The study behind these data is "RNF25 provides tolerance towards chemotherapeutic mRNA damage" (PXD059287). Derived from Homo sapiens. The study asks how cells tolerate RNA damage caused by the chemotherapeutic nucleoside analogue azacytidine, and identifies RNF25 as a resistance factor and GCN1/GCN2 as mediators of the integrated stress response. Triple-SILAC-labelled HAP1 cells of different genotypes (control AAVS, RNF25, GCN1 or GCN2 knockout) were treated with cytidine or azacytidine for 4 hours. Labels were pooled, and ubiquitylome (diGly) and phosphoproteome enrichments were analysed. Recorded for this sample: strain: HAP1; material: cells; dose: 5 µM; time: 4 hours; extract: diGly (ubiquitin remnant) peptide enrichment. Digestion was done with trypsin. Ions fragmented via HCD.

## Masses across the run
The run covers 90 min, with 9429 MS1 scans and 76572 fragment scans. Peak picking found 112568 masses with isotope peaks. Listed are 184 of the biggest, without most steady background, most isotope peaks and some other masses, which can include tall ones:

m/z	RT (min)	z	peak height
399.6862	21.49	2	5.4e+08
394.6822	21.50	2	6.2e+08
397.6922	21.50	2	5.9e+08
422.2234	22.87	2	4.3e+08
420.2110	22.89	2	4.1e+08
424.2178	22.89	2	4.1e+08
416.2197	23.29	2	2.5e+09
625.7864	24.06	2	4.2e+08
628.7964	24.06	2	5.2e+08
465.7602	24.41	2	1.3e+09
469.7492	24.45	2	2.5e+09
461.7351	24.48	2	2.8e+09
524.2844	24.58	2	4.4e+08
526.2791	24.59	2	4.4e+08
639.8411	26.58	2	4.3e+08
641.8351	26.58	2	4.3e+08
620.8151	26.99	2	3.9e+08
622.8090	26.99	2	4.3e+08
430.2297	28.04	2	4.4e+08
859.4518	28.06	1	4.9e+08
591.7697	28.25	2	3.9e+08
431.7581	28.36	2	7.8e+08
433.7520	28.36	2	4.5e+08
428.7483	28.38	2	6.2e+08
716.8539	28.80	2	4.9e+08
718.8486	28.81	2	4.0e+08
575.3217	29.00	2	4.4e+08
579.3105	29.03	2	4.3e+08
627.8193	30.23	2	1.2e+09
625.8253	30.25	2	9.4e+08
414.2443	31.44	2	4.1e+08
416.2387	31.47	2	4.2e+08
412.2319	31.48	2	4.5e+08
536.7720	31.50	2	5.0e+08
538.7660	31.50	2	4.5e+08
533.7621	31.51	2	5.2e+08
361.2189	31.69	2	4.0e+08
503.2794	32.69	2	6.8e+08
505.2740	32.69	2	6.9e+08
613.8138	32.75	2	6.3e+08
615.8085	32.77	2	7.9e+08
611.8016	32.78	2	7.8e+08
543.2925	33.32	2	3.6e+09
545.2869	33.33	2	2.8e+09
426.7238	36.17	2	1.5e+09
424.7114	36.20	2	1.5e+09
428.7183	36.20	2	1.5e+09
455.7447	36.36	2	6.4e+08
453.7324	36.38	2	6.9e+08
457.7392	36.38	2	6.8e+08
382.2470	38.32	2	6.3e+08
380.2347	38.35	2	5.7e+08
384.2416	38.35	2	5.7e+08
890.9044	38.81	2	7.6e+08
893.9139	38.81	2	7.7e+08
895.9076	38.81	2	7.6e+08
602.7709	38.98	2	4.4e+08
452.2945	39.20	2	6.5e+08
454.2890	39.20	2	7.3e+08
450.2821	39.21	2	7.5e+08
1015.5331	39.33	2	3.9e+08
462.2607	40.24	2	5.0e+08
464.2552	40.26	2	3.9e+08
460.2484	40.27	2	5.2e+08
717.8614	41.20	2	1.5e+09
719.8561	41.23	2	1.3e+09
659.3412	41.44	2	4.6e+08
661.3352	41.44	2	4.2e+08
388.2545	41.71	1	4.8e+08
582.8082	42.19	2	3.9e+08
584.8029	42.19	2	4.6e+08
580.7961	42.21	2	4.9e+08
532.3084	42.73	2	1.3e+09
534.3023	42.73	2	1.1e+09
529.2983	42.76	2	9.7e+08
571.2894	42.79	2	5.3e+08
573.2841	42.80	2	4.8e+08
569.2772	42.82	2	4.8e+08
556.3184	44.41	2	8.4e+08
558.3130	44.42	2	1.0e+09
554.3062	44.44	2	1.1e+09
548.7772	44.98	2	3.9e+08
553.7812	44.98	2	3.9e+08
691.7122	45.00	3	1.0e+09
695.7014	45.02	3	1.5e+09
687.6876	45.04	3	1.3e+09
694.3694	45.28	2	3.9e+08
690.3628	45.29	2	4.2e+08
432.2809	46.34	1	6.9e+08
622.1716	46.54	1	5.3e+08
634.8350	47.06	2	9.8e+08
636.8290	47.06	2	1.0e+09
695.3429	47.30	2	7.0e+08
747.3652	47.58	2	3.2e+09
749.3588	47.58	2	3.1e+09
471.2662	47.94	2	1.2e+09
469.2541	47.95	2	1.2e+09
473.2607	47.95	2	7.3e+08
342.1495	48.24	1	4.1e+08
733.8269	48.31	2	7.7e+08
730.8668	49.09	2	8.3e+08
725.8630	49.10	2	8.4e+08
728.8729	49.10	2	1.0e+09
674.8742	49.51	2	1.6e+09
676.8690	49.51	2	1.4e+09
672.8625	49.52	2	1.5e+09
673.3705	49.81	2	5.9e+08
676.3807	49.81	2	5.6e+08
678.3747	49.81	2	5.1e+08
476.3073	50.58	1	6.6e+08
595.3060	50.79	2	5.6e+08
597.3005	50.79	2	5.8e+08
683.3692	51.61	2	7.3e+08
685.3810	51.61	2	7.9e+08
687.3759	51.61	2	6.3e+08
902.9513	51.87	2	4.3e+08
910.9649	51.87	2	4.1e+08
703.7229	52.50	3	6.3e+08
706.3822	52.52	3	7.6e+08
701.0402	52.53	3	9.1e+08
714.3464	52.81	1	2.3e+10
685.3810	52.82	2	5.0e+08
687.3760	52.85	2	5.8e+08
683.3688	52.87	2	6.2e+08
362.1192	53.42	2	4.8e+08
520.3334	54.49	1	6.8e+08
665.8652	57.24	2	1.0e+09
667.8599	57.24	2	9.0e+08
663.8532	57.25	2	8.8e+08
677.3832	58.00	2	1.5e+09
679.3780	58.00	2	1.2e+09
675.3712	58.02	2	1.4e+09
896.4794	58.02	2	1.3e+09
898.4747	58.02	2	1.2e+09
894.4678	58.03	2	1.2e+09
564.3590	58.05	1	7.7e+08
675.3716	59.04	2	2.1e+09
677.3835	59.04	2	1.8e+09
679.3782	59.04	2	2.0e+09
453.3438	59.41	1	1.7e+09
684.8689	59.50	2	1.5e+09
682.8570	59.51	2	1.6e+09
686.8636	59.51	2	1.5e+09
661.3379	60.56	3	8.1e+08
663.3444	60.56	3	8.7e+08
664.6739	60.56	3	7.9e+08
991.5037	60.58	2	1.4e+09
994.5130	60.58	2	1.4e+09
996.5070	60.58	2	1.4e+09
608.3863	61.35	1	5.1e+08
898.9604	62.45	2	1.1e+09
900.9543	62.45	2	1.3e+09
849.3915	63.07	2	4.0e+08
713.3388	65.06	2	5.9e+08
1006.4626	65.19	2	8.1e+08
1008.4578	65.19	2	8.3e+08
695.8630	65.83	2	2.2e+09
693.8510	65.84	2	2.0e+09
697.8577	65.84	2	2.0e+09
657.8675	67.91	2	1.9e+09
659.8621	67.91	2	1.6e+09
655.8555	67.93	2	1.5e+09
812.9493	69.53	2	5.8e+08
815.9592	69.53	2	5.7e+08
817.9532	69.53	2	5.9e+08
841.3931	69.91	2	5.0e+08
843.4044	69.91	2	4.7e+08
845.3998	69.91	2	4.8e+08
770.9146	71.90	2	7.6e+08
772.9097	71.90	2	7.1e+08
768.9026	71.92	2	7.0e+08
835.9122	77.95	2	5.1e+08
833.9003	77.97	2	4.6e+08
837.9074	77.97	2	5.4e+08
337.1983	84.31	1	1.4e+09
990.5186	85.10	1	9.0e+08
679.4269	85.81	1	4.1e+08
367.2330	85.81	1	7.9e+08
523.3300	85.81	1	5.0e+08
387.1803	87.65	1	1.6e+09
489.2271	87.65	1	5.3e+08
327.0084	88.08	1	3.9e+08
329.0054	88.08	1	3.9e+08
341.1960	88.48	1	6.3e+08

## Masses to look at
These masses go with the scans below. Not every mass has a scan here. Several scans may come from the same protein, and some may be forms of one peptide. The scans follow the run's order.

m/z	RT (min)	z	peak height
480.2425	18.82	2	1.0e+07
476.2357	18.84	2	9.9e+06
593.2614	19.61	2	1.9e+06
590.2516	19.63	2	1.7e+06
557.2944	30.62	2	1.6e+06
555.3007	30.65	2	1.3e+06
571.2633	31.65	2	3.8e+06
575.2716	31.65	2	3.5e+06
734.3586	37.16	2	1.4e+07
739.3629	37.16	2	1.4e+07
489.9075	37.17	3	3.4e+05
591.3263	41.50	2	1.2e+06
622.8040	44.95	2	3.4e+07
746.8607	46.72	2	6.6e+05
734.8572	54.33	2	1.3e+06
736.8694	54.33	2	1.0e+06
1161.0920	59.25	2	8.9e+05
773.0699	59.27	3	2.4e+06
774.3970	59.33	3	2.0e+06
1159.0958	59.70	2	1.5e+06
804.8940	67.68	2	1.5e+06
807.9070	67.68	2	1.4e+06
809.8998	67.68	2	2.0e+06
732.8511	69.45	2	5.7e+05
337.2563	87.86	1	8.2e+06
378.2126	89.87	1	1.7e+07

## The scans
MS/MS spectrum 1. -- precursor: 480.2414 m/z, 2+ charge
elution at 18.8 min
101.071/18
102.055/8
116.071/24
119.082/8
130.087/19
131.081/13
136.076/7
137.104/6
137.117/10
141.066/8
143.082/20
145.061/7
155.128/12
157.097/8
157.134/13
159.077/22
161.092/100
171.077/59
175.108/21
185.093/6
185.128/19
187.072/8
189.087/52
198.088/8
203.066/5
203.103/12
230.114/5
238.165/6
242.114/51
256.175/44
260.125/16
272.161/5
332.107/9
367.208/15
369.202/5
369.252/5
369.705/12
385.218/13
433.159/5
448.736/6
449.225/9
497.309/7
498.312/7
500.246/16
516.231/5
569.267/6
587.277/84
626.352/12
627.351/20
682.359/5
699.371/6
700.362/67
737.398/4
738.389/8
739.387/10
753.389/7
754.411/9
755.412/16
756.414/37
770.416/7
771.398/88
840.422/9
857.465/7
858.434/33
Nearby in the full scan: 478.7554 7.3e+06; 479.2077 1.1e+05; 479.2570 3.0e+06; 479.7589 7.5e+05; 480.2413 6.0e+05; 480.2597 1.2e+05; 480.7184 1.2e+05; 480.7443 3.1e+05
Explained peaks:
155.128 y1 +K[Label:13C(6)15N(2)]
256.175 y2 +T
385.218 y3 +E
500.246 y4 +D
587.277 y5 +S
700.362 y6 +L
771.398 y7 +A
858.434 y8 +S
189.087 b2 +TS
260.125 b3 +A
137.117 y1-H2O
238.165 y2-H2O
367.208 y3-H2O
569.267 y5-H2O
753.389 y7-H2O
840.422 y8-H2O
171.077 b2-H2O
242.114 b3-H2O
161.092 a2
131.081 int(SA-CO)
141.066 int(SA-H2O)
157.134 int(AL-CO)
159.077 int(SA)
185.128 int(AL)
203.066 int(SD)
272.161 int(SAL)
332.107 int(SDE)
433.159 int(SDET)
102.055 imm E
Rank 1: TSALSDETK[Label:13C(6)15N(2)] [0.99]
Source protein: DNA-dependent protein kinase catalytic subunit (PRKDC, P78527)

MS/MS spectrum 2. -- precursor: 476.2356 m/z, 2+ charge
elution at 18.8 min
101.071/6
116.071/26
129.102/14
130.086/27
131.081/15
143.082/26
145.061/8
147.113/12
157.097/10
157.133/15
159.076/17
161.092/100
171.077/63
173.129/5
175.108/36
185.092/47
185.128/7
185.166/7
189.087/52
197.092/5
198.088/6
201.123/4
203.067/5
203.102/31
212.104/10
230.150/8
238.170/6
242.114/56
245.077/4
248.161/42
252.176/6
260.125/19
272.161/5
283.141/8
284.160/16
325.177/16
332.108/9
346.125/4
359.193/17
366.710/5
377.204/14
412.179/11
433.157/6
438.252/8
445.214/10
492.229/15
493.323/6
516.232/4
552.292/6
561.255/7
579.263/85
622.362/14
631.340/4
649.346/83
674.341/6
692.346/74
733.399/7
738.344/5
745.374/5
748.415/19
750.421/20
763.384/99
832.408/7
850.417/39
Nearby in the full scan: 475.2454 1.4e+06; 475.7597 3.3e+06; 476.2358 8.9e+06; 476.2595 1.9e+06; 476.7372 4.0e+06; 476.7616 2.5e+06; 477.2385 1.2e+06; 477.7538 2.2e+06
Relative to scan 1, this peptide measures about 8.01 Da lighter. The peaks in common include that scan's b2 and b3. Shifted by that mass: that scan's y1 to 147.113, y2 to 248.161, y3 to 377.204, y4 to 492.229, y5 to 579.263.
Explained peaks:
147.113 y1 +K
248.161 y2 +T
377.204 y3 +E
492.229 y4 +D
579.263 y5 +S
692.346 y6 +L
763.384 y7 +A
850.417 y8 +S
189.087 b2 +TS
260.125 b3 +A
129.102 y1-H2O
130.086 y1-NH3
230.150 y2-H2O
359.193 y3-H2O
561.255 y5-H2O
674.341 y6-H2O
745.374 y7-H2O
832.408 y8-H2O
171.077 b2-H2O
242.114 b3-H2O
161.092 a2
131.081 int(SA-CO)
157.133 int(AL-CO)
159.076 int(SA)
173.129 int(LS-CO)
185.128 int(AL)
201.123 int(LS)
203.067 int(SD)
245.077 int(DE)
272.161 int(SAL)
332.108 int(SDE)
346.125 int(DET)
433.157 int(SDET)
Rank 1: TSALSDETK [0.99]
Source protein: DNA-dependent protein kinase catalytic subunit (PRKDC, P78527)

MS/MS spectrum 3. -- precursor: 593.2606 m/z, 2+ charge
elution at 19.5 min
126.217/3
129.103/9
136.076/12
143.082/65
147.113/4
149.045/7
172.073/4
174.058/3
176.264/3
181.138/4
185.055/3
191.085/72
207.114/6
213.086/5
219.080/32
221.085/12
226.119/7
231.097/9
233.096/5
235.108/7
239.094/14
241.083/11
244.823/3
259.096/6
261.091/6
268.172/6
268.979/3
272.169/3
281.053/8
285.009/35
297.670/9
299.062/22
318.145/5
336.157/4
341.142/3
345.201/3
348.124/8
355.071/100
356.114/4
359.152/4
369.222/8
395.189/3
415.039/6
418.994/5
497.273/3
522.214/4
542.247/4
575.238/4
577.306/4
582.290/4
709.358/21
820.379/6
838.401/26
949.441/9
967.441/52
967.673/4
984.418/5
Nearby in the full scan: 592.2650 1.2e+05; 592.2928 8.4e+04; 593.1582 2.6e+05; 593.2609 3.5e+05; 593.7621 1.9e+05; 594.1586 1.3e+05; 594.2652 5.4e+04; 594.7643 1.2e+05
Explained peaks:
181.138 y1 +R[Label:13C(6)]
268.172 y2 +S
369.222 y3 +T
497.273 y4 +Q
297.670 y5 2+ +P
709.358 y6 +D
838.401 y7 +E
967.441 y8 +E
219.080 b2 +SM
348.124 b3 +E
577.306 y5-NH3
820.379 y7-H2O
949.441 y8-H2O
191.085 a2
Rank 1: SMEEDPQTSR[Label:13C(6)] [0.99]
Source protein: DNA-dependent protein kinase catalytic subunit (PRKDC, P78527)

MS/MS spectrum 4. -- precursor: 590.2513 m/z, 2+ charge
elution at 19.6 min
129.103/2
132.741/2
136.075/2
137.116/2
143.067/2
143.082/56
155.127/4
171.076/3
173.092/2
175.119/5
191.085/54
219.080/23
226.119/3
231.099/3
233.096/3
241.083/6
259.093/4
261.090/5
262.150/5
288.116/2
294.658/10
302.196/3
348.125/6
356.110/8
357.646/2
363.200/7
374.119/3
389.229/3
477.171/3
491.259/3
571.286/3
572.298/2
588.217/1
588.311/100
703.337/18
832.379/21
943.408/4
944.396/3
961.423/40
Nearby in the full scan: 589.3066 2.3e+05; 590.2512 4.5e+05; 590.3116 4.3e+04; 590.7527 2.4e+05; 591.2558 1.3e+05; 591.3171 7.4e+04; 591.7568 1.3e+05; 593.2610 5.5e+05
Relative to scan 3, this peptide measures about 6.02 Da lighter. The peaks in common include that scan's b2 and b3. Shifted by that mass, divided by the ion's charge: scan 3's y1 to 175.119, y2 to 262.150, y3 to 363.200, y4 to 491.259, y5 2+ to 294.658.
Explained peaks:
175.119 y1 +R
262.150 y2 +S
363.200 y3 +T
491.259 y4 +Q
588.311 y5 +P
294.658 y5 2+
703.337 y6 +D
832.379 y7 +E
961.423 y8 +E
219.080 b2 +SM
348.125 b3 +E
477.171 b4 +E
571.286 y5-NH3
943.408 y8-H2O
944.396 y8-NH3
191.085 a2
226.119 int(PQ)
231.099 int(EE-CO)
233.096 int(ME-CO)
241.083 int(EE-H2O)
259.093 int(EE)
261.090 int(ME)
356.110 int(EED-H2O)
374.119 int(EED)
Rank 1: SMEEDPQTSR [0.99]
Source protein: DNA-dependent protein kinase catalytic subunit (PRKDC, P78527)

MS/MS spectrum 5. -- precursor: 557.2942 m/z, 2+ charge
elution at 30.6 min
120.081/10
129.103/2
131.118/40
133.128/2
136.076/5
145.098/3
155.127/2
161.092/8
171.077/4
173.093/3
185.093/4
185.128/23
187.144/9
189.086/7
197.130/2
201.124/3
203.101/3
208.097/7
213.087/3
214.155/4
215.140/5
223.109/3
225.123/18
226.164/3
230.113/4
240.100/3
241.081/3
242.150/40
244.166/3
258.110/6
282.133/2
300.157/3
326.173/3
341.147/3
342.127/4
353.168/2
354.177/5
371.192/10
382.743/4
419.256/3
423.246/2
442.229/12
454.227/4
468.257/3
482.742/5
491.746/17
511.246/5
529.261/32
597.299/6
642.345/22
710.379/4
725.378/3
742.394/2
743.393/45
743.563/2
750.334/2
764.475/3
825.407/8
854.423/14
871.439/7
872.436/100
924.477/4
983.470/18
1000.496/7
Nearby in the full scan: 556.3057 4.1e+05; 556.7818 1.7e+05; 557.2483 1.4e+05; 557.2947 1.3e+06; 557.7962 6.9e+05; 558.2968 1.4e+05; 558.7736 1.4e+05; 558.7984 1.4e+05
Explained peaks:
185.128 y1 +R[Label:13C(6)15N(4)]
300.157 y2 +D
442.229 y4 +AA
529.261 y5 +S
642.345 y6 +L
872.436 y8 +ET
1000.496 y9 +Q
242.150 b2 +LQ
371.192 b3 +E
743.393 b7
511.246 y5-H2O
854.423 y8-H2O
983.470 y9-NH3
491.746 y9-H2O 2+
225.123 b2-NH3
454.227 b4-H2O
725.378 b7-H2O
214.155 a2
187.144 int(TL-CO)
197.130 int(TL-H2O)
201.124 int(LS)
215.140 int(TL)
230.113 int(SAA)
240.100 int(QE-H2O)
258.110 int(QE)
Rank 1: LQETLSAADR[Label:13C(6)15N(4)] [0.99]
Source protein: DNA-dependent protein kinase catalytic subunit (PRKDC, P78527)

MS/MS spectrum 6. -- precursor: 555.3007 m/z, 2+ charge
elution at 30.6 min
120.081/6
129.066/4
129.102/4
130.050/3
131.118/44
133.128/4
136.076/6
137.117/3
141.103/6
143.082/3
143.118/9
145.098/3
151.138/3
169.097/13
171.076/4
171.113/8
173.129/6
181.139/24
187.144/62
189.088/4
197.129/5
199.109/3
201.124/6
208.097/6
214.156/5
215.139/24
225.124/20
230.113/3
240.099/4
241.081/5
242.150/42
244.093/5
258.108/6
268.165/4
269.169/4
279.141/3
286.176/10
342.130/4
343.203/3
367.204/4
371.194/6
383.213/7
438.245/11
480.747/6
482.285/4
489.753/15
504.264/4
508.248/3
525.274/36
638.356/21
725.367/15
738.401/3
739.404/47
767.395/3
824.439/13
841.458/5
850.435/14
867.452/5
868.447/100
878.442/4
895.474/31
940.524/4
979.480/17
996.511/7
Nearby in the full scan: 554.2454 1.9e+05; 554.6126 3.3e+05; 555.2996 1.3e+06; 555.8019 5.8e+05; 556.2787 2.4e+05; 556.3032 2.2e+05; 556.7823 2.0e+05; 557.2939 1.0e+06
Relative to scan 5, the neutral mass is about 3.99 Da lighter. The peaks in common include that scan's b2 and b3. Shifted by that mass: that scan's y1 to 181.139, y4 to 438.245, y5 to 525.274, y6 to 638.356, y8 to 868.447.
Explained peaks:
181.139 y1 +R[Label:13C(6)]
367.204 y3 +AD
438.245 y4 +A
525.274 y5 +S
638.356 y6 +L
739.404 y7 +T
868.447 y8 +E
996.511 y9 +Q
242.150 b2 +LQ
371.194 b3 +E
279.141 y2-NH3
508.248 y5-NH3
850.435 y8-H2O
979.480 y9-NH3
489.753 y9-H2O 2+
225.124 b2-NH3
214.156 a2
343.203 a3
143.082 int(AA)
173.129 int(LS-CO)
187.144 int(TL-CO)
197.129 int(TL-H2O)
201.124 int(LS)
215.139 int(TL)
230.113 int(SAA)
240.099 int(QE-H2O)
258.108 int(QE)
Rank 1: LQETLSAADR[Label:13C(6)] [0.99]
Source protein: DNA-dependent protein kinase catalytic subunit (PRKDC, P78527)

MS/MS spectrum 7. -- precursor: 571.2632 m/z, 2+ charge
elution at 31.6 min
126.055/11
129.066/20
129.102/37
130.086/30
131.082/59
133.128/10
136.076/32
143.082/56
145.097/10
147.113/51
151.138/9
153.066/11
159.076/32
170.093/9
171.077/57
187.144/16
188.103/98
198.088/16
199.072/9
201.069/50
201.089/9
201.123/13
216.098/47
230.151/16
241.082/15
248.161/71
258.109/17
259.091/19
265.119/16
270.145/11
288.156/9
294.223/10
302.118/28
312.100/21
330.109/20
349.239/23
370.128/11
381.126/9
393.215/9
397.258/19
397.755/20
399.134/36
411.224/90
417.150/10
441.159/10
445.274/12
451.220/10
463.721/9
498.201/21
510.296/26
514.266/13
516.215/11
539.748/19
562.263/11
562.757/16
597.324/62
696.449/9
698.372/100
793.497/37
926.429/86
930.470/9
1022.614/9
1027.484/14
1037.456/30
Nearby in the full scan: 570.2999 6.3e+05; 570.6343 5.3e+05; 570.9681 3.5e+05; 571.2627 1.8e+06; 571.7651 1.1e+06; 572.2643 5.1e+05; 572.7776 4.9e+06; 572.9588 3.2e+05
Explained peaks:
147.113 y1 +K
248.161 y2 +T
411.224 y3 +Y
510.296 y4 +V
597.324 y5 +S
698.372 y6 +T
926.429 y7 +C[+125.0477]
463.721 y7 2+
1027.484 y8 +T
216.098 b2 +NT
129.102 y1-H2O
130.086 y1-NH3
230.151 y2-H2O
393.215 y3-H2O
198.088 b2-H2O
199.072 b2-NH3
188.103 a2
562.263 parent-H2O 2+
562.757 parent-NH3 2+
265.119 int(YT)
270.145 int(TSV-H2O)
288.156 int(TSV)
302.118 int(TC[+125.0477]-CO)
312.100 int(TC[+125.0477]-H2O)
330.109 int(TC[+125.0477])
451.220 int(TSVY)
516.215 int(C[+125.0477]TSV)
136.076 imm Y
Rank 1: NTC[+125.0477]TSVYTK [0.90]
Source protein: DNA-dependent protein kinase catalytic subunit (PRKDC, P78527)

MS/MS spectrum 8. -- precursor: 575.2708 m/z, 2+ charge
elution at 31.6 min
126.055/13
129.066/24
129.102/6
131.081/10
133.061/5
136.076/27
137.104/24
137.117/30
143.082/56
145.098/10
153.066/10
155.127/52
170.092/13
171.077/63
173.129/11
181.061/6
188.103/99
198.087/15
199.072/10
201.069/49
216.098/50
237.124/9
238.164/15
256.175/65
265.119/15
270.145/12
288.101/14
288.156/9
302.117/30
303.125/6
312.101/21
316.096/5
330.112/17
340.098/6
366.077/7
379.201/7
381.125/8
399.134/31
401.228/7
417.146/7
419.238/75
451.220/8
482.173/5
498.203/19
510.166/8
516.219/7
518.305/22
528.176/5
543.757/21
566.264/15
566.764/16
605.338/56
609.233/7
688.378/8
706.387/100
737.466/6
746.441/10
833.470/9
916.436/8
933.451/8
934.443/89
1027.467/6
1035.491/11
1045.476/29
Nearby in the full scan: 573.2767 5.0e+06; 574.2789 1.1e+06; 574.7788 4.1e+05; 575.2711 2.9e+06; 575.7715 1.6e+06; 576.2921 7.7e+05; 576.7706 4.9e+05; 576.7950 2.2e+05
Relative to scan 7, this peptide measures about 8.02 Da heavier. The peaks in common include scan 7's b2. Shifted by that mass: that scan's y1 to 155.127, y2 to 256.175, y3 to 419.238, y4 to 518.305, y5 to 605.338.
Explained peaks:
155.127 y1 +K[+8.0142]
256.175 y2 +T
419.238 y3 +Y
518.305 y4 +V
605.338 y5 +S
706.387 y6 +T
934.443 y7 +C[+125.0477]
1035.491 y8 +T
216.098 b2 +NT
137.117 y1-H2O
238.164 y2-H2O
401.228 y3-H2O
688.378 y6-H2O
916.436 y7-H2O
198.087 b2-H2O
199.072 b2-NH3
528.176 b4-NH3
188.103 a2
566.264 parent-H2O 2+
237.124 int(YT-CO)
265.119 int(YT)
270.145 int(TSV-H2O)
288.156 int(TSV)
302.117 int(TC[+125.0477]-CO)
312.101 int(TC[+125.0477]-H2O)
330.112 int(TC[+125.0477])
399.134 int(C[+125.0477]TS-H2O)
417.146 int(C[+125.0477]TS)
451.220 int(TSVY)
136.076 imm Y
566.764 parent-H2O 2+ isotope
Rank 1: NTC[+125.0477]TSVYTK[+8.0142] [0.90]
Source protein: DNA-dependent protein kinase catalytic subunit (PRKDC, P78527)

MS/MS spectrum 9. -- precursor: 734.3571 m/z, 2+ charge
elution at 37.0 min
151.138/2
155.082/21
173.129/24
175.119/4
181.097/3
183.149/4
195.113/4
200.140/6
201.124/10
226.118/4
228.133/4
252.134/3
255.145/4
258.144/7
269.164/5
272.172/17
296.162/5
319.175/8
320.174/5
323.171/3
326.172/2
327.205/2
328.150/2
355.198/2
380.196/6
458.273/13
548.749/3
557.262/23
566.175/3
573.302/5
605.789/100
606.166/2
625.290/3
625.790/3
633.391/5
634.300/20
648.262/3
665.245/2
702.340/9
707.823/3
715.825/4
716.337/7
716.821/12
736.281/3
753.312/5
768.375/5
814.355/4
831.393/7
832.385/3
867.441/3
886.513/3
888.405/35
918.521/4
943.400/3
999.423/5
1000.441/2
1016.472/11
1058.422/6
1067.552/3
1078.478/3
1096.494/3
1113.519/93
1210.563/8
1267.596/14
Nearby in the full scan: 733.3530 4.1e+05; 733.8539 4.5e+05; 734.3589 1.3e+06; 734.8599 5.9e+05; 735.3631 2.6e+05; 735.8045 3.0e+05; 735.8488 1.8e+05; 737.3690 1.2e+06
Explained peaks:
175.119 y1 +R
272.172 y2 +P
458.273 y4 +SV
573.302 y5 +D
702.340 y6 +E
831.393 y7 +E
888.405 y8 +G
1016.472 y9 +Q
1113.519 y10 +P
557.262 y10 2+
1210.563 y11 +P
605.789 y11 2+
1267.596 y12 +G
634.300 y12 2+
201.124 b2 +SL
258.144 b3 +G
355.198 b4 +P
255.145 y2-NH3
814.355 y7-NH3
1096.494 y10-NH3
548.749 y10-NH3 2+
625.290 y12-H2O 2+
625.790 y12-NH3 2+
173.129 a2
327.205 a4
155.082 int(GP)
195.113 int(PP)
226.118 int(PQ)
252.134 int(GPP)
323.171 int(PPQ)
380.196 int(GPPQ)
Rank 1: SLGPPQGEEDSVPR [0.99]
Source protein: DNA-dependent protein kinase catalytic subunit (PRKDC, P78527)

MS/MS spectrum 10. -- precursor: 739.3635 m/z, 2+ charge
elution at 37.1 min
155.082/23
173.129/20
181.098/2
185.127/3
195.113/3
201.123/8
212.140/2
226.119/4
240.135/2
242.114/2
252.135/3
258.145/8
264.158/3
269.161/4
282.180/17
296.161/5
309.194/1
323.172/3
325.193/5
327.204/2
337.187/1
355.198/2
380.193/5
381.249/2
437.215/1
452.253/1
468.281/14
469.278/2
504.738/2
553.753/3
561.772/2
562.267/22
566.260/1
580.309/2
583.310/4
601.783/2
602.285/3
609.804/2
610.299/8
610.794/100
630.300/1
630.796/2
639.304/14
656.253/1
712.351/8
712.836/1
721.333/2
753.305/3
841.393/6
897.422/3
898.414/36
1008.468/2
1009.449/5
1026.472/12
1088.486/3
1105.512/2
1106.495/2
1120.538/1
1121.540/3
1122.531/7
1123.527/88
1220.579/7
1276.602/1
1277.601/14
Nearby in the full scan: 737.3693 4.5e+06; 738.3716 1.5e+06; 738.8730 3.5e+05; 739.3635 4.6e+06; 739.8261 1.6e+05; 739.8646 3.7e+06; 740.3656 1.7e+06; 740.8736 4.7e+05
Compared with scan 9, this peptide measures about 10.01 Da heavier. Shared peaks include scan 9's b2, b3 and b4. Shifted by that mass: that scan's y1 to 185.127, y2 to 282.180, y4 to 468.281, y5 to 583.310, y6 to 712.351.
Explained peaks:
185.127 y1 +R[Label:13C(6)15N(4)]
282.180 y2 +P
381.249 y3 +V
468.281 y4 +S
583.310 y5 +D
712.351 y6 +E
841.393 y7 +E
898.414 y8 +G
1026.472 y9 +Q
1123.527 y10 +P
562.267 y10 2+
1220.579 y11 +P
610.794 y11 2+
1277.601 y12 +G
639.304 y12 2+
201.123 b2 +SL
258.145 b3 +G
355.198 b4 +P
452.253 b5 +P
580.309 b6 +Q
1008.468 y9-H2O
1009.449 y9-NH3
504.738 y9-H2O 2+
1105.512 y10-H2O
1106.495 y10-NH3
553.753 y10-NH3 2+
601.783 y11-H2O 2+
602.285 y11-NH3 2+
630.300 y12-H2O 2+
630.796 y12-NH3 2+
240.135 b3-H2O
337.187 b4-H2O
173.129 a2
327.204 a4
155.082 int(GP)
195.113 int(PP)
226.119 int(PQ)
252.135 int(GPP)
323.172 int(PPQ)
380.193 int(GPPQ)
656.253 int(PQGEED)
Rank 1: SLGPPQGEEDSVPR[Label:13C(6)15N(4)] [0.99]
Source protein: DNA-dependent protein kinase catalytic subunit (PRKDC, P78527)

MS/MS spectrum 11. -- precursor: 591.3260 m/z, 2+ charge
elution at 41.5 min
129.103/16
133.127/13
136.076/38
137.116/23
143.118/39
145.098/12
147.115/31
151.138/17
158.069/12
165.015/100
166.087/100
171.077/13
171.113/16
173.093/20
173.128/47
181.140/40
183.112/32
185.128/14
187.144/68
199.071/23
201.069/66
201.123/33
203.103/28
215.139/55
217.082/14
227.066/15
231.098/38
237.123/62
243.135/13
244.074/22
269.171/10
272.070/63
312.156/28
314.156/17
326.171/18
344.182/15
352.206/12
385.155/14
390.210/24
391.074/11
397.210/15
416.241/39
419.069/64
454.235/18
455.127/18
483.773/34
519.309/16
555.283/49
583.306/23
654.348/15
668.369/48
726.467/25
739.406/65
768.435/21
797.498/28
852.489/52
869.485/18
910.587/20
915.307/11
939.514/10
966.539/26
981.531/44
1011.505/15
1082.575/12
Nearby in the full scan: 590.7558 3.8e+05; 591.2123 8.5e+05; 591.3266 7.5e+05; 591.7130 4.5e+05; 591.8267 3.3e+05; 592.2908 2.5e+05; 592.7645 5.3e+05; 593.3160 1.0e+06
Explained peaks:
181.140 y1 +R[Label:13C(6)]
454.235 y4 +ASD
555.283 y5 +T
668.369 y6 +L
739.406 y7 +A
852.489 y8 +L
981.531 y9 +E
1082.575 y10 +T
201.123 b2 +VT
326.171 y6-NH3 2+
183.112 b2-H2O
312.156 b3-H2O
173.128 a2
344.182 int(TEL)
Rank 1: VTELALTASDR[Label:13C(6)] [0.99]
Source protein: DNA-dependent protein kinase catalytic subunit (PRKDC, P78527)

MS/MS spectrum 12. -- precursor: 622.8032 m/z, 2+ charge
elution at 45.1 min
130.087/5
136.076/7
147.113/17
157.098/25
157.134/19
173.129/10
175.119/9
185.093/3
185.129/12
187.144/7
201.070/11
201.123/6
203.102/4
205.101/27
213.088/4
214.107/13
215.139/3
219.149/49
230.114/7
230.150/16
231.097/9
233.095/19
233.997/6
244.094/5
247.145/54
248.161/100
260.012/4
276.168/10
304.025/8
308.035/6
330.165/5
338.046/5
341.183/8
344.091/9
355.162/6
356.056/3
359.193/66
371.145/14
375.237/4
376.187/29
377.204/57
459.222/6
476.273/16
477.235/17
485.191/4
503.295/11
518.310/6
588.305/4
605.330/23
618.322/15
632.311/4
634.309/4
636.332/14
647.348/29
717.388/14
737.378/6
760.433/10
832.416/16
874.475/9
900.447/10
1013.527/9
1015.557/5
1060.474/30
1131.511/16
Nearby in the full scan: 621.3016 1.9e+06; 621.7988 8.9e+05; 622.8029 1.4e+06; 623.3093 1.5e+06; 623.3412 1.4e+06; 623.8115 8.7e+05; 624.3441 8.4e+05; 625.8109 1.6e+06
Explained peaks:
175.119 y1 +R
276.168 y2 +T
375.237 y3 +V
503.295 y4 +Q
618.322 y5 +D
717.388 y6 +V
832.416 y7 +D
1060.474 y8 +C[+125.0477]
1131.511 y9 +A
185.129 b2 +LA
157.134 a2
Rank 1: LAC[+125.0477]DVDQVTR [0.90]
Source protein: DNA-dependent protein kinase catalytic subunit (PRKDC, P78527)

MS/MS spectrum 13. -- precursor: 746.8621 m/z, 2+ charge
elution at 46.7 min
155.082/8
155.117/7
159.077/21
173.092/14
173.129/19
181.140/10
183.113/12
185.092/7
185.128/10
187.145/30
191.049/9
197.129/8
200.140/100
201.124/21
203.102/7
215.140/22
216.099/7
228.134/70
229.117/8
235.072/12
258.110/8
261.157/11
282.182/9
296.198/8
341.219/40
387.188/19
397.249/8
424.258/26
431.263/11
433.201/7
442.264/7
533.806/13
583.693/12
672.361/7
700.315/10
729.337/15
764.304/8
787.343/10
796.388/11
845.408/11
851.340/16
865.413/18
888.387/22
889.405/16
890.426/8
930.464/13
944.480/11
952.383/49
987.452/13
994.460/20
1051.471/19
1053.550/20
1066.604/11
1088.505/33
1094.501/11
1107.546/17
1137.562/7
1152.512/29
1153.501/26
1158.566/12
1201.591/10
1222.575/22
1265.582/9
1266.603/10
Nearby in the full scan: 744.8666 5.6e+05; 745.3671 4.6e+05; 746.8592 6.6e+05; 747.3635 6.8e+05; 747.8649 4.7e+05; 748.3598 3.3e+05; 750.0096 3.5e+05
Explained peaks:
433.201 y3 +MM[Oxidation]K[Label:13C(6)15N(2)]
764.304 y6 +SDE
851.340 y7 +S
952.383 y8 +T
1051.471 y9 +V
1152.512 y10 +T
1265.582 y11 +L
228.134 b2 +NL
341.219 b3 +L
442.264 b4 +T
787.343 y7-CH4SO
888.387 y8-CH4SO
987.452 y9-CH4SO
1088.505 y10-CH4SO
1201.591 y11-CH4SO
424.258 b4-H2O
200.140 a2
Rank 1: NLLTVTSSDEMM[Oxidation]K[Label:13C(6)15N(2)] [0.50] or NLLTVTSSDEM[Oxidation]MK[Label:13C(6)15N(2)] [0.45]
The peaks do not settle the modification site.
Source protein: DNA-dependent protein kinase catalytic subunit (PRKDC, P78527)

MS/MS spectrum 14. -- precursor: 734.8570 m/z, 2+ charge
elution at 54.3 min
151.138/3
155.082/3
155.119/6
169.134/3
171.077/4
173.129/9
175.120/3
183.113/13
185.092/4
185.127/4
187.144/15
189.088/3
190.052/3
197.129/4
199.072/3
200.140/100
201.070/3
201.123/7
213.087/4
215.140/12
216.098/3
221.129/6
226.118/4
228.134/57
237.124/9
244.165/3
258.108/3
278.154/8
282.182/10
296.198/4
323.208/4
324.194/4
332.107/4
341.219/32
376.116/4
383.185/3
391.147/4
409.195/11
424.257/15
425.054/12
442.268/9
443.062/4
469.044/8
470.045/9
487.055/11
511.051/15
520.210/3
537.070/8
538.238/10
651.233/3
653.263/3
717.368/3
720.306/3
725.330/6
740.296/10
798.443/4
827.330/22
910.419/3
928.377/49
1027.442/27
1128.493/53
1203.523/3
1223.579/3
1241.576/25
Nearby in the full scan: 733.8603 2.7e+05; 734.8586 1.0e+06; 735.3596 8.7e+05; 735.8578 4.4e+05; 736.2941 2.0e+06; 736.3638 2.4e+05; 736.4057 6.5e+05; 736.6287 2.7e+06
Explained peaks:
278.154 y2 +MK
409.195 y3 +M
538.238 y4 +E
653.263 y5 +D
740.296 y6 +S
827.330 y7 +S
928.377 y8 +T
1027.442 y9 +V
1128.493 y10 +T
1241.576 y11 +L
228.134 b2 +NL
341.219 b3 +L
442.268 b4 +T
323.208 b3-H2O
324.194 b3-NH3
424.257 b4-H2O
798.443 b8-H2O
200.140 a2
171.077 int(TS-H2O)
173.129 int(TV-CO)
183.113 int(TV-H2O)
187.144 int(LT-CO)
189.088 int(TS)
197.129 int(LT-H2O)
201.123 int(TV)
215.140 int(LT)
332.107 int(SDE)
376.116 int(DEM)
391.147 int(TSSD)
Rank 1: NLLTVTSSDEMMK [0.99]
Source protein: DNA-dependent protein kinase catalytic subunit (PRKDC, P78527)

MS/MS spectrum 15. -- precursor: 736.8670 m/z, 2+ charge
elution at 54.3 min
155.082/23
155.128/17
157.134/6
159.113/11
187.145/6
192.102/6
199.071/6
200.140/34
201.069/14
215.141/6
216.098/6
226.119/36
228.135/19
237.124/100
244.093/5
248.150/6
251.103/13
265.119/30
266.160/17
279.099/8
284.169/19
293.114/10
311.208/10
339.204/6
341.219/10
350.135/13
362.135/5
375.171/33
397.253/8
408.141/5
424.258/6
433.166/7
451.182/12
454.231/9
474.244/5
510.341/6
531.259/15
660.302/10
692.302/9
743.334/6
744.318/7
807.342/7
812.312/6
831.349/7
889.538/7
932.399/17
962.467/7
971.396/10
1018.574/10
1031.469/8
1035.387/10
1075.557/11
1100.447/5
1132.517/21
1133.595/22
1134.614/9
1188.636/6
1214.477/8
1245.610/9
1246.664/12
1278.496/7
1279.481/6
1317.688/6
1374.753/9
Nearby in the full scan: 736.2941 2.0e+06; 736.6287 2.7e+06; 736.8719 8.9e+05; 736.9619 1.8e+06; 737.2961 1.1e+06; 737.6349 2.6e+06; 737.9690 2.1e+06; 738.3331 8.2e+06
Relative to scan 14, the neutral mass is about 4.02 Da heavier. Recurring here: scan 14's b2 and b3. Shifted by that mass: that scan's y6 to 744.318, y7 to 831.349, y8 to 932.399, y9 to 1031.469, y10 to 1132.517.
Explained peaks:
744.318 y6
831.349 y7 +S
932.399 y8 +T
1031.469 y9 +V
1132.517 y10 +T
1245.610 y11 +L
228.135 b2 +NL
341.219 b3 +L
424.258 b4-H2O
200.140 a2
Rank 1: NLLTVTSSDEMMK[Label:2H(4)] [0.99]
Source protein: DNA-dependent protein kinase catalytic subunit (PRKDC, P78527)

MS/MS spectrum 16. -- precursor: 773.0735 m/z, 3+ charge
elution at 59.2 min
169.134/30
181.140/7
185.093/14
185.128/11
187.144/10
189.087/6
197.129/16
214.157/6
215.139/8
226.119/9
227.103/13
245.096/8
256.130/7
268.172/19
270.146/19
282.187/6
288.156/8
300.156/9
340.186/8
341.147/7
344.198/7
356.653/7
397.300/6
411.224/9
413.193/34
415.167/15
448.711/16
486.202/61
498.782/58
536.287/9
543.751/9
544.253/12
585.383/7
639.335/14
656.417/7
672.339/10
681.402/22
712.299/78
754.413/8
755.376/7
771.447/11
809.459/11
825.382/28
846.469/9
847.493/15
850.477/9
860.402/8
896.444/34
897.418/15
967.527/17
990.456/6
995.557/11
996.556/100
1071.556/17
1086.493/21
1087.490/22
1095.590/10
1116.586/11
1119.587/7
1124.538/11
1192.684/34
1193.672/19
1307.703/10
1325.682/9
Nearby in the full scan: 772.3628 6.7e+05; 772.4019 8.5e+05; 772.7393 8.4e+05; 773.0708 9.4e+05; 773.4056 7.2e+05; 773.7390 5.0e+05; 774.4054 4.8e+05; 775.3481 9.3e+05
Explained peaks:
181.140 y1 +R[Label:13C(6)]
282.187 y2 +T
681.402 y6
809.459 y7 +Q
967.527 y9 +AS
1095.590 y10 +Q
1325.682 y12 +ET
189.087 b2 +ST
288.156 b3 +V
270.146 b3-H2O
Rank 1: STVLTPM[Oxidation]FVETQASQGTLQTR[Label:13C(6)] [0.85]
Source protein: DNA-dependent protein kinase catalytic subunit (PRKDC, P78527)

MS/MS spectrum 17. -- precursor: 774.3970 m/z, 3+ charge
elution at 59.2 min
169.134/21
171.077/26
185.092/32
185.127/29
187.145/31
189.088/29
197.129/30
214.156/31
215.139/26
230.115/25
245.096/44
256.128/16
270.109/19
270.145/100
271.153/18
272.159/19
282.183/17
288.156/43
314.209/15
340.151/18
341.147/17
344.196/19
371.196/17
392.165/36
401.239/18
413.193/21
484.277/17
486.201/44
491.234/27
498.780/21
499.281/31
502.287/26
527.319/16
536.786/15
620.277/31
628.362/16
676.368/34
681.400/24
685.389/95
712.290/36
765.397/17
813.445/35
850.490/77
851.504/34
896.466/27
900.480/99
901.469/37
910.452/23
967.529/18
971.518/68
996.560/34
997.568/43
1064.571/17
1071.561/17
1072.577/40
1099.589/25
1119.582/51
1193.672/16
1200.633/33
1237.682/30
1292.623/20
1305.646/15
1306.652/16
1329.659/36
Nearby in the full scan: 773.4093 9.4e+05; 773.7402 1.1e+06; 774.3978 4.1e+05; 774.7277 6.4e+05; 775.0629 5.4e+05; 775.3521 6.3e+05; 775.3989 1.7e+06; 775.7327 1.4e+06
Against scan 16, this peptide measures about 3.97 Da heavier. The peaks in common include scan 16's b2 and b3. Shifted by that mass: that scan's y6 to 685.389, y7 to 813.445, y9 to 971.518, y12 to 1329.659.
Explained peaks:
185.127 y1 +R[Label:13C(6)15N(4)]
527.319 y4 +LQT
628.362 y5 +T
685.389 y6 +G
813.445 y7 +Q
900.480 y8 +S
971.518 y9 +A
1099.589 y10 +Q
1200.633 y11 +T
1329.659 y12 +E
910.452 y16 2+
189.088 b2 +ST
288.156 b3 +V
401.239 b4 +L
502.287 b5 +T
171.077 b2-H2O
270.145 b3-H2O
484.277 b5-H2O
272.159 int(GTL)
314.209 int(TVL)
392.165 int(PM[Oxidation]F)
491.234 int(PM[Oxidation]FV)
620.277 int(PM[Oxidation]FVE)
Rank 1: STVLTPM[Oxidation]FVETQASQGTLQTR[Label:13C(6)15N(4)] [0.98]
Source protein: DNA-dependent protein kinase catalytic subunit (PRKDC, P78527)

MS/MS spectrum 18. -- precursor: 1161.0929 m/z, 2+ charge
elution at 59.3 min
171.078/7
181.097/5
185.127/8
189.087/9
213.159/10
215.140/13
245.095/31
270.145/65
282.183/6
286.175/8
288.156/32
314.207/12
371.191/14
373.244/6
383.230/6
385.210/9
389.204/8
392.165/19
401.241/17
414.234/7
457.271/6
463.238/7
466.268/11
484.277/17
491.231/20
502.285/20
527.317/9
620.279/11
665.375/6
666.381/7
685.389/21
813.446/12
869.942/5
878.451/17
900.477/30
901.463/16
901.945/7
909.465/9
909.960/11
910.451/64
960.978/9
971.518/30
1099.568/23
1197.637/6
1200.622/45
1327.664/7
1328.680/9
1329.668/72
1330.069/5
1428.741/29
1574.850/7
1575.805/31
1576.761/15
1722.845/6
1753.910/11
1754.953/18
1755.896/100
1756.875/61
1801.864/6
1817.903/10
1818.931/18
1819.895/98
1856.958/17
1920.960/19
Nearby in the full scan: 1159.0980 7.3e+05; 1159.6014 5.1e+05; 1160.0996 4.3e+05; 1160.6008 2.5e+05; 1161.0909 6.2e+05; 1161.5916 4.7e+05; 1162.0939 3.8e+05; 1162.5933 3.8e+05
Same neutral mass as scan 17, at another charge and at about the same time. Shared peaks include scan 17's y6, y7, y8, y9, y10, y11, y12 and y16 2+.
Explained peaks:
185.127 y1 +R[Label:13C(6)15N(4)]
286.175 y2 +T
414.234 y3 +Q
527.317 y4 +L
685.389 y6 +GT
813.446 y7 +Q
900.477 y8 +S
971.518 y9 +A
1099.568 y10 +Q
1200.622 y11 +T
1329.668 y12 +E
1428.741 y13 +V
1575.805 y14 +F
1722.845 y15 +M[Oxidation]
1819.895 y16 +P
910.451 y16 2+
1920.960 y17 +T
960.978 y17 2+
189.087 b2 +ST
288.156 b3 +V
401.241 b4 +L
502.285 b5 +T
1755.896 y16-CH4SO
1801.864 y16-H2O
878.451 y16-CH4SO 2+
901.945 y16-NH3 2+
171.078 b2-H2O
270.145 b3-H2O
383.230 b4-H2O
484.277 b5-H2O
373.244 a4
213.159 int(VL)
215.140 int(LT)
245.095 int(PM[Oxidation])
314.207 int(TVL)
392.165 int(PM[Oxidation]F)
491.231 int(PM[Oxidation]FV)
620.279 int(PM[Oxidation]FVE)
Rank 1: STVLTPM[Oxidation]FVETQASQGTLQTR[Label:13C(6)15N(4)] [0.99]
Source protein: DNA-dependent protein kinase catalytic subunit (PRKDC, P78527)

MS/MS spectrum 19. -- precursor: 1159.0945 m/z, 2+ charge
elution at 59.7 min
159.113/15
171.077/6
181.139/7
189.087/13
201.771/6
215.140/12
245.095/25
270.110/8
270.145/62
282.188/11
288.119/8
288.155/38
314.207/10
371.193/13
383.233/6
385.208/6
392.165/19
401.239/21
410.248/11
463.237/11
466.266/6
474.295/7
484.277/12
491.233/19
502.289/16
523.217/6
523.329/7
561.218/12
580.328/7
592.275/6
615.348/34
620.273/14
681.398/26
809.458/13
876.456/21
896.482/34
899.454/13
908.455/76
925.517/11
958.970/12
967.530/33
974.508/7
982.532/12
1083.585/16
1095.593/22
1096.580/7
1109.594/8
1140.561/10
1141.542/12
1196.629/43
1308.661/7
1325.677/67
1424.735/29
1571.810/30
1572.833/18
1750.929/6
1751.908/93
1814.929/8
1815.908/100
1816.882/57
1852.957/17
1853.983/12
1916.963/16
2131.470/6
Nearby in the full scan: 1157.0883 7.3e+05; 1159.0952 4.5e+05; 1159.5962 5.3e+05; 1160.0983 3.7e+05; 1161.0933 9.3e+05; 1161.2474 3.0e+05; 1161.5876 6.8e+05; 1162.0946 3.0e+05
Same neutral mass as scan 16, in a different charge state. Shared peaks include scan 16's b3, y1, y2, y6, y7, y9, y10 and y12.
Explained peaks:
181.139 y1 +R[Label:13C(6)]
282.188 y2 +T
410.248 y3 +Q
523.329 y4 +L
681.398 y6 +GT
809.458 y7 +Q
896.482 y8 +S
967.530 y9 +A
1095.593 y10 +Q
1196.629 y11 +T
1325.677 y12 +E
1424.735 y13 +V
1571.810 y14 +F
1815.908 y16 +PM[Oxidation]
908.455 y16 2+
1916.963 y17 +T
958.970 y17 2+
189.087 b2 +ST
288.155 b3 +V
401.239 b4 +L
502.289 b5 +T
1308.661 y12-NH3
1751.908 y16-CH4SO
876.456 y16-CH4SO 2+
899.454 y16-H2O 2+
1852.957 y17-CH4SO
171.077 b2-H2O
270.145 b3-H2O
383.233 b4-H2O
484.277 b5-H2O
974.508 b9-H2O
474.295 a5
215.140 int(LT)
245.095 int(PM[Oxidation])
314.207 int(TVL)
392.165 int(PM[Oxidation]F)
491.233 int(PM[Oxidation]FV)
620.273 int(PM[Oxidation]FVE)
Rank 1: STVLTPM[Oxidation]FVETQASQGTLQTR[Label:13C(6)] [0.99]
Source protein: DNA-dependent protein kinase catalytic subunit (PRKDC, P78527)

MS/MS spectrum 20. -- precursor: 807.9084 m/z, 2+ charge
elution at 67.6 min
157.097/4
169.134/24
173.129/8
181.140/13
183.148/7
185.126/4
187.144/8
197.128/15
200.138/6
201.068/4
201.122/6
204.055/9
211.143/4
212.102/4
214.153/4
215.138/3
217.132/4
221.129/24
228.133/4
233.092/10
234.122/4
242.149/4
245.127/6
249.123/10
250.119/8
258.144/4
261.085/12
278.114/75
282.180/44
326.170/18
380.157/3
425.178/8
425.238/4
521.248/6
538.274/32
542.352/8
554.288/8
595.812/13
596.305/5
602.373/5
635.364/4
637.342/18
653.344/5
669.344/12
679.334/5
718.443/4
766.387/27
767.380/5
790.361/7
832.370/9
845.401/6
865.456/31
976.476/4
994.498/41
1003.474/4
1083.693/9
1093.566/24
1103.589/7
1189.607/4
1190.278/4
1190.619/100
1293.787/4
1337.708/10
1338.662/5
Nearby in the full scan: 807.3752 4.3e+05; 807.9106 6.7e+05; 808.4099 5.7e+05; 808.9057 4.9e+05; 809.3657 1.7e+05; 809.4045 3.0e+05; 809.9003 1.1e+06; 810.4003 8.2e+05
Explained peaks:
181.140 y1 +R[Label:13C(6)]
538.274 y4 +PME
637.342 y5 +V
766.387 y6 +E
865.456 y7 +V
994.498 y8 +E
1093.566 y9 +V
1190.619 y10 +P
595.812 y10 2+
669.344 y11 2+ +F
278.114 b2 +YN
425.178 b3 +F
521.248 y4-NH3
976.476 y8-H2O
261.085 b2-NH3
250.119 a2
169.134 int(PV-CO)
197.128 int(PV)
217.132 int(FP-CO)
245.127 int(FP)
326.170 int(PVE)
425.238 int(PVEV)
Rank 1: YNFPVEVEVPMER[Label:13C(6)] [0.90]
Source protein: DNA-dependent protein kinase catalytic subunit (PRKDC, P78527)

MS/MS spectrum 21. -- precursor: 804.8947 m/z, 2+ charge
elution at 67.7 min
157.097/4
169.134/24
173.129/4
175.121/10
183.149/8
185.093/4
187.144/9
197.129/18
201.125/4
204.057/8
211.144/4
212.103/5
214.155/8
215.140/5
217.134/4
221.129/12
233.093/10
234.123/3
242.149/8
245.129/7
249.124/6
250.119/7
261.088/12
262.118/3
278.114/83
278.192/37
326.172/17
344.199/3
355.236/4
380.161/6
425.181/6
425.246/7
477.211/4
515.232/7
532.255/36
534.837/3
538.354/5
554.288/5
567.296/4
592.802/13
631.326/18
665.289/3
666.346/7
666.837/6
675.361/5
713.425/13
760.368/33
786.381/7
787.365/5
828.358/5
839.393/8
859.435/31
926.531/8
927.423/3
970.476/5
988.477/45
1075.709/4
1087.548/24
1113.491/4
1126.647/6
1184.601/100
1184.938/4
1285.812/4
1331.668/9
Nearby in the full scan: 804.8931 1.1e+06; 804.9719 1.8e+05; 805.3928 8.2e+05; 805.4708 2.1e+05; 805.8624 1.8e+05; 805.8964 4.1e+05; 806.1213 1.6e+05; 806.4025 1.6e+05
Against scan 20, the neutral mass is about 6.03 Da lighter. The peaks in common include scan 20's b2 and b3. Shifted by that mass: that scan's y4 to 532.255, y5 to 631.326, y6 to 760.368, y7 to 859.435, y8 to 988.477.
Explained peaks:
175.121 y1 +R
532.255 y4 +PME
631.326 y5 +V
760.368 y6 +E
859.435 y7 +V
988.477 y8 +E
1087.548 y9 +V
1184.601 y10 +P
592.802 y10 2+
1331.668 y11 +F
278.114 b2 +YN
425.181 b3 +F
515.232 y4-NH3
970.476 y8-H2O
261.088 b2-NH3
250.119 a2
169.134 int(PV-CO)
197.129 int(PV)
217.134 int(FP-CO)
234.123 int(NF-CO)
245.129 int(FP)
262.118 int(NF)
326.172 int(PVE)
344.199 int(FPV)
Rank 1: YNFPVEVEVPMER [0.99]
Source protein: DNA-dependent protein kinase catalytic subunit (PRKDC, P78527)

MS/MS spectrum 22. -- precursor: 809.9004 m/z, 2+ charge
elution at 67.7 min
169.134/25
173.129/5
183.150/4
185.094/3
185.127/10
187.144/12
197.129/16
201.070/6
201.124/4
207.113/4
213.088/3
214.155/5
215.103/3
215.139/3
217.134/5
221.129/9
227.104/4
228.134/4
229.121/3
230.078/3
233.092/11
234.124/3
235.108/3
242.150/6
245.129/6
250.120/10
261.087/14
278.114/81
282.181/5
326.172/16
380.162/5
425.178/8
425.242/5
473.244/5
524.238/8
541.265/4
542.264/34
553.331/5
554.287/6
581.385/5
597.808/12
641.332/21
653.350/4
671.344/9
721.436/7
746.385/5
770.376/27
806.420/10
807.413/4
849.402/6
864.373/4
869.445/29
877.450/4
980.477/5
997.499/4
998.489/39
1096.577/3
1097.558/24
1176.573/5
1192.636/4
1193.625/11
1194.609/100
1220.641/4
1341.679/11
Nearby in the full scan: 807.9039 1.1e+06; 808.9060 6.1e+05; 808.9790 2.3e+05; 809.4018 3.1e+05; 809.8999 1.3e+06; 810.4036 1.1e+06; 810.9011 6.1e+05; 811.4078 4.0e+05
Against scan 21, the neutral mass is about 10.01 Da heavier. Shared peaks include that scan's b2 and b3. Moved by the same mass: that scan's y1 to 185.127, y4 to 542.264, y5 to 641.332, y6 to 770.376, y7 to 869.445.
Explained peaks:
185.127 y1 +R[Label:13C(6)15N(4)]
542.264 y4 +PME
641.332 y5 +V
770.376 y6 +E
869.445 y7 +V
998.489 y8 +E
1097.558 y9 +V
1194.609 y10 +P
597.808 y10 2+
1341.679 y11 +F
671.344 y11 2+
278.114 b2 +YN
425.178 b3 +F
980.477 y8-H2O
261.087 b2-NH3
250.120 a2
169.134 int(PV-CO)
197.129 int(PV)
201.124 int(VE-CO)
217.134 int(FP-CO)
229.121 int(VE)
245.129 int(FP)
326.172 int(PVE)
425.242 int(PVEV)
473.244 int(FPVE)
554.287 int(PVEVE)
653.350 int(PVEVEV)
Rank 1: YNFPVEVEVPMER[Label:13C(6)15N(4)] [0.99]
Source protein: DNA-dependent protein kinase catalytic subunit (PRKDC, P78527)

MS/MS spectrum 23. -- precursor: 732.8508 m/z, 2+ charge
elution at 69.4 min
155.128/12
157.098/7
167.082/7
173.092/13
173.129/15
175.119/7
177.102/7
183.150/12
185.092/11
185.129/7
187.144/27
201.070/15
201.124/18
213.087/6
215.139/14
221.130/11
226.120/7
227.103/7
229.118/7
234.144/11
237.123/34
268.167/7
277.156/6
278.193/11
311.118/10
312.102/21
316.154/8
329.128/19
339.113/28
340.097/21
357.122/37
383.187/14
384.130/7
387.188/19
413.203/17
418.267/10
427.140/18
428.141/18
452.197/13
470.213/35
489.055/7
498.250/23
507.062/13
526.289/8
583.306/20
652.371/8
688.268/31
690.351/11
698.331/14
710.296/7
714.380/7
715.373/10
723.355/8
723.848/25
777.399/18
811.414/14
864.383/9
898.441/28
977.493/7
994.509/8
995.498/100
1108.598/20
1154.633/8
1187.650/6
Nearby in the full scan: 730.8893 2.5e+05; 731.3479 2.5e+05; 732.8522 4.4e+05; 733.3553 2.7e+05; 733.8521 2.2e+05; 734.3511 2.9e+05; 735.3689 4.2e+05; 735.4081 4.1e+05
Explained peaks:
155.128 y1 +K[+8.0142]
383.187 y2 +C[+125.0477]
583.306 y4 +LS
698.331 y5 +D
811.414 y6 +L
898.441 y7 +S
498.250 y8 2+ +P
1108.598 y9 +L
357.122 b2 +QC[+125.0477]
470.213 b3 +L
995.498 b8
339.113 b2-H2O
340.097 b2-NH3
452.197 b3-H2O
864.383 b7-H2O
977.493 b8-H2O
329.128 a2
723.848 parent-H2O 2+
157.098 int(PS-CO)
167.082 int(PS-H2O)
173.129 int(SL-CO)
185.092 int(PS)
201.124 int(SL)
229.118 int(LD)
316.154 int(SLD)
413.203 int(PSLD)
526.289 int(PSLDL)
Rank 1: QC[+125.0477]LPSLDLSC[+125.0477]K[+8.0142] [0.90]
Source protein: DNA-dependent protein kinase catalytic subunit (PRKDC, P78527)

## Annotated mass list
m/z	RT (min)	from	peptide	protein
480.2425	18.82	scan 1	TSALSDETK[Label:13C(6)15N(2)]	PRKDC
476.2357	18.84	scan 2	TSALSDETK	PRKDC
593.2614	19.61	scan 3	SMEEDPQTSR[Label:13C(6)]	PRKDC
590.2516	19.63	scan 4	SMEEDPQTSR	PRKDC
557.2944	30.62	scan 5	LQETLSAADR[Label:13C(6)15N(4)]	PRKDC
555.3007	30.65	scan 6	LQETLSAADR[Label:13C(6)]	PRKDC
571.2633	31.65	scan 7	NTC[+125.0477]TSVYTK	PRKDC
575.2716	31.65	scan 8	NTC[+125.0477]TSVYTK[+8.0142]	PRKDC
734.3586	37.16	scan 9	SLGPPQGEEDSVPR	PRKDC
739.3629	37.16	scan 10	SLGPPQGEEDSVPR[Label:13C(6)15N(4)]	PRKDC
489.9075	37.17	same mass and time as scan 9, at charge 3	SLGPPQGEEDSVPR	PRKDC
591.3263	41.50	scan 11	VTELALTASDR[Label:13C(6)]	PRKDC
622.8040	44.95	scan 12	LAC[+125.0477]DVDQVTR	PRKDC
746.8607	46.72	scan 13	NLLTVTSSDEMM[Oxidation]K[Label:13C(6)15N(2)] (site uncertain)	PRKDC
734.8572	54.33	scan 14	NLLTVTSSDEMMK	PRKDC
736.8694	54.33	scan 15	NLLTVTSSDEMMK[Label:2H(4)]	PRKDC
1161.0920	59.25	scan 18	STVLTPM[Oxidation]FVETQASQGTLQTR[Label:13C(6)15N(4)]	PRKDC
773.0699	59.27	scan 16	STVLTPM[Oxidation]FVETQASQGTLQTR[Label:13C(6)]	PRKDC
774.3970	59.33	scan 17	STVLTPM[Oxidation]FVETQASQGTLQTR[Label:13C(6)15N(4)]	PRKDC
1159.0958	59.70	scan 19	STVLTPM[Oxidation]FVETQASQGTLQTR[Label:13C(6)]	PRKDC
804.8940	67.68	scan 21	YNFPVEVEVPMER	PRKDC
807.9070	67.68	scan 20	YNFPVEVEVPMER[Label:13C(6)]	PRKDC
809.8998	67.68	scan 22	YNFPVEVEVPMER[Label:13C(6)15N(4)]	PRKDC
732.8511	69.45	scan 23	QC[+125.0477]LPSLDLSC[+125.0477]K[+8.0142]	PRKDC
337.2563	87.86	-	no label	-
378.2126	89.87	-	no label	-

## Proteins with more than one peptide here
- Scans 1, 2, 3, 4, 5, 6, 7, 8, 9, 10, 11, 12, 13, 14, 15, 16, 17, 18, 19, 20, 21, 22 and 23: 11 peptides of DNA-dependent protein kinase catalytic subunit (PRKDC, P78527). These scans cover residues 15-24, 109-117, 237-246, 802-810, 869-881, 914-924, 972-981, 1498-1508, 1988-2000, 2107-2120 and 2599-2619 of its 4128 residues.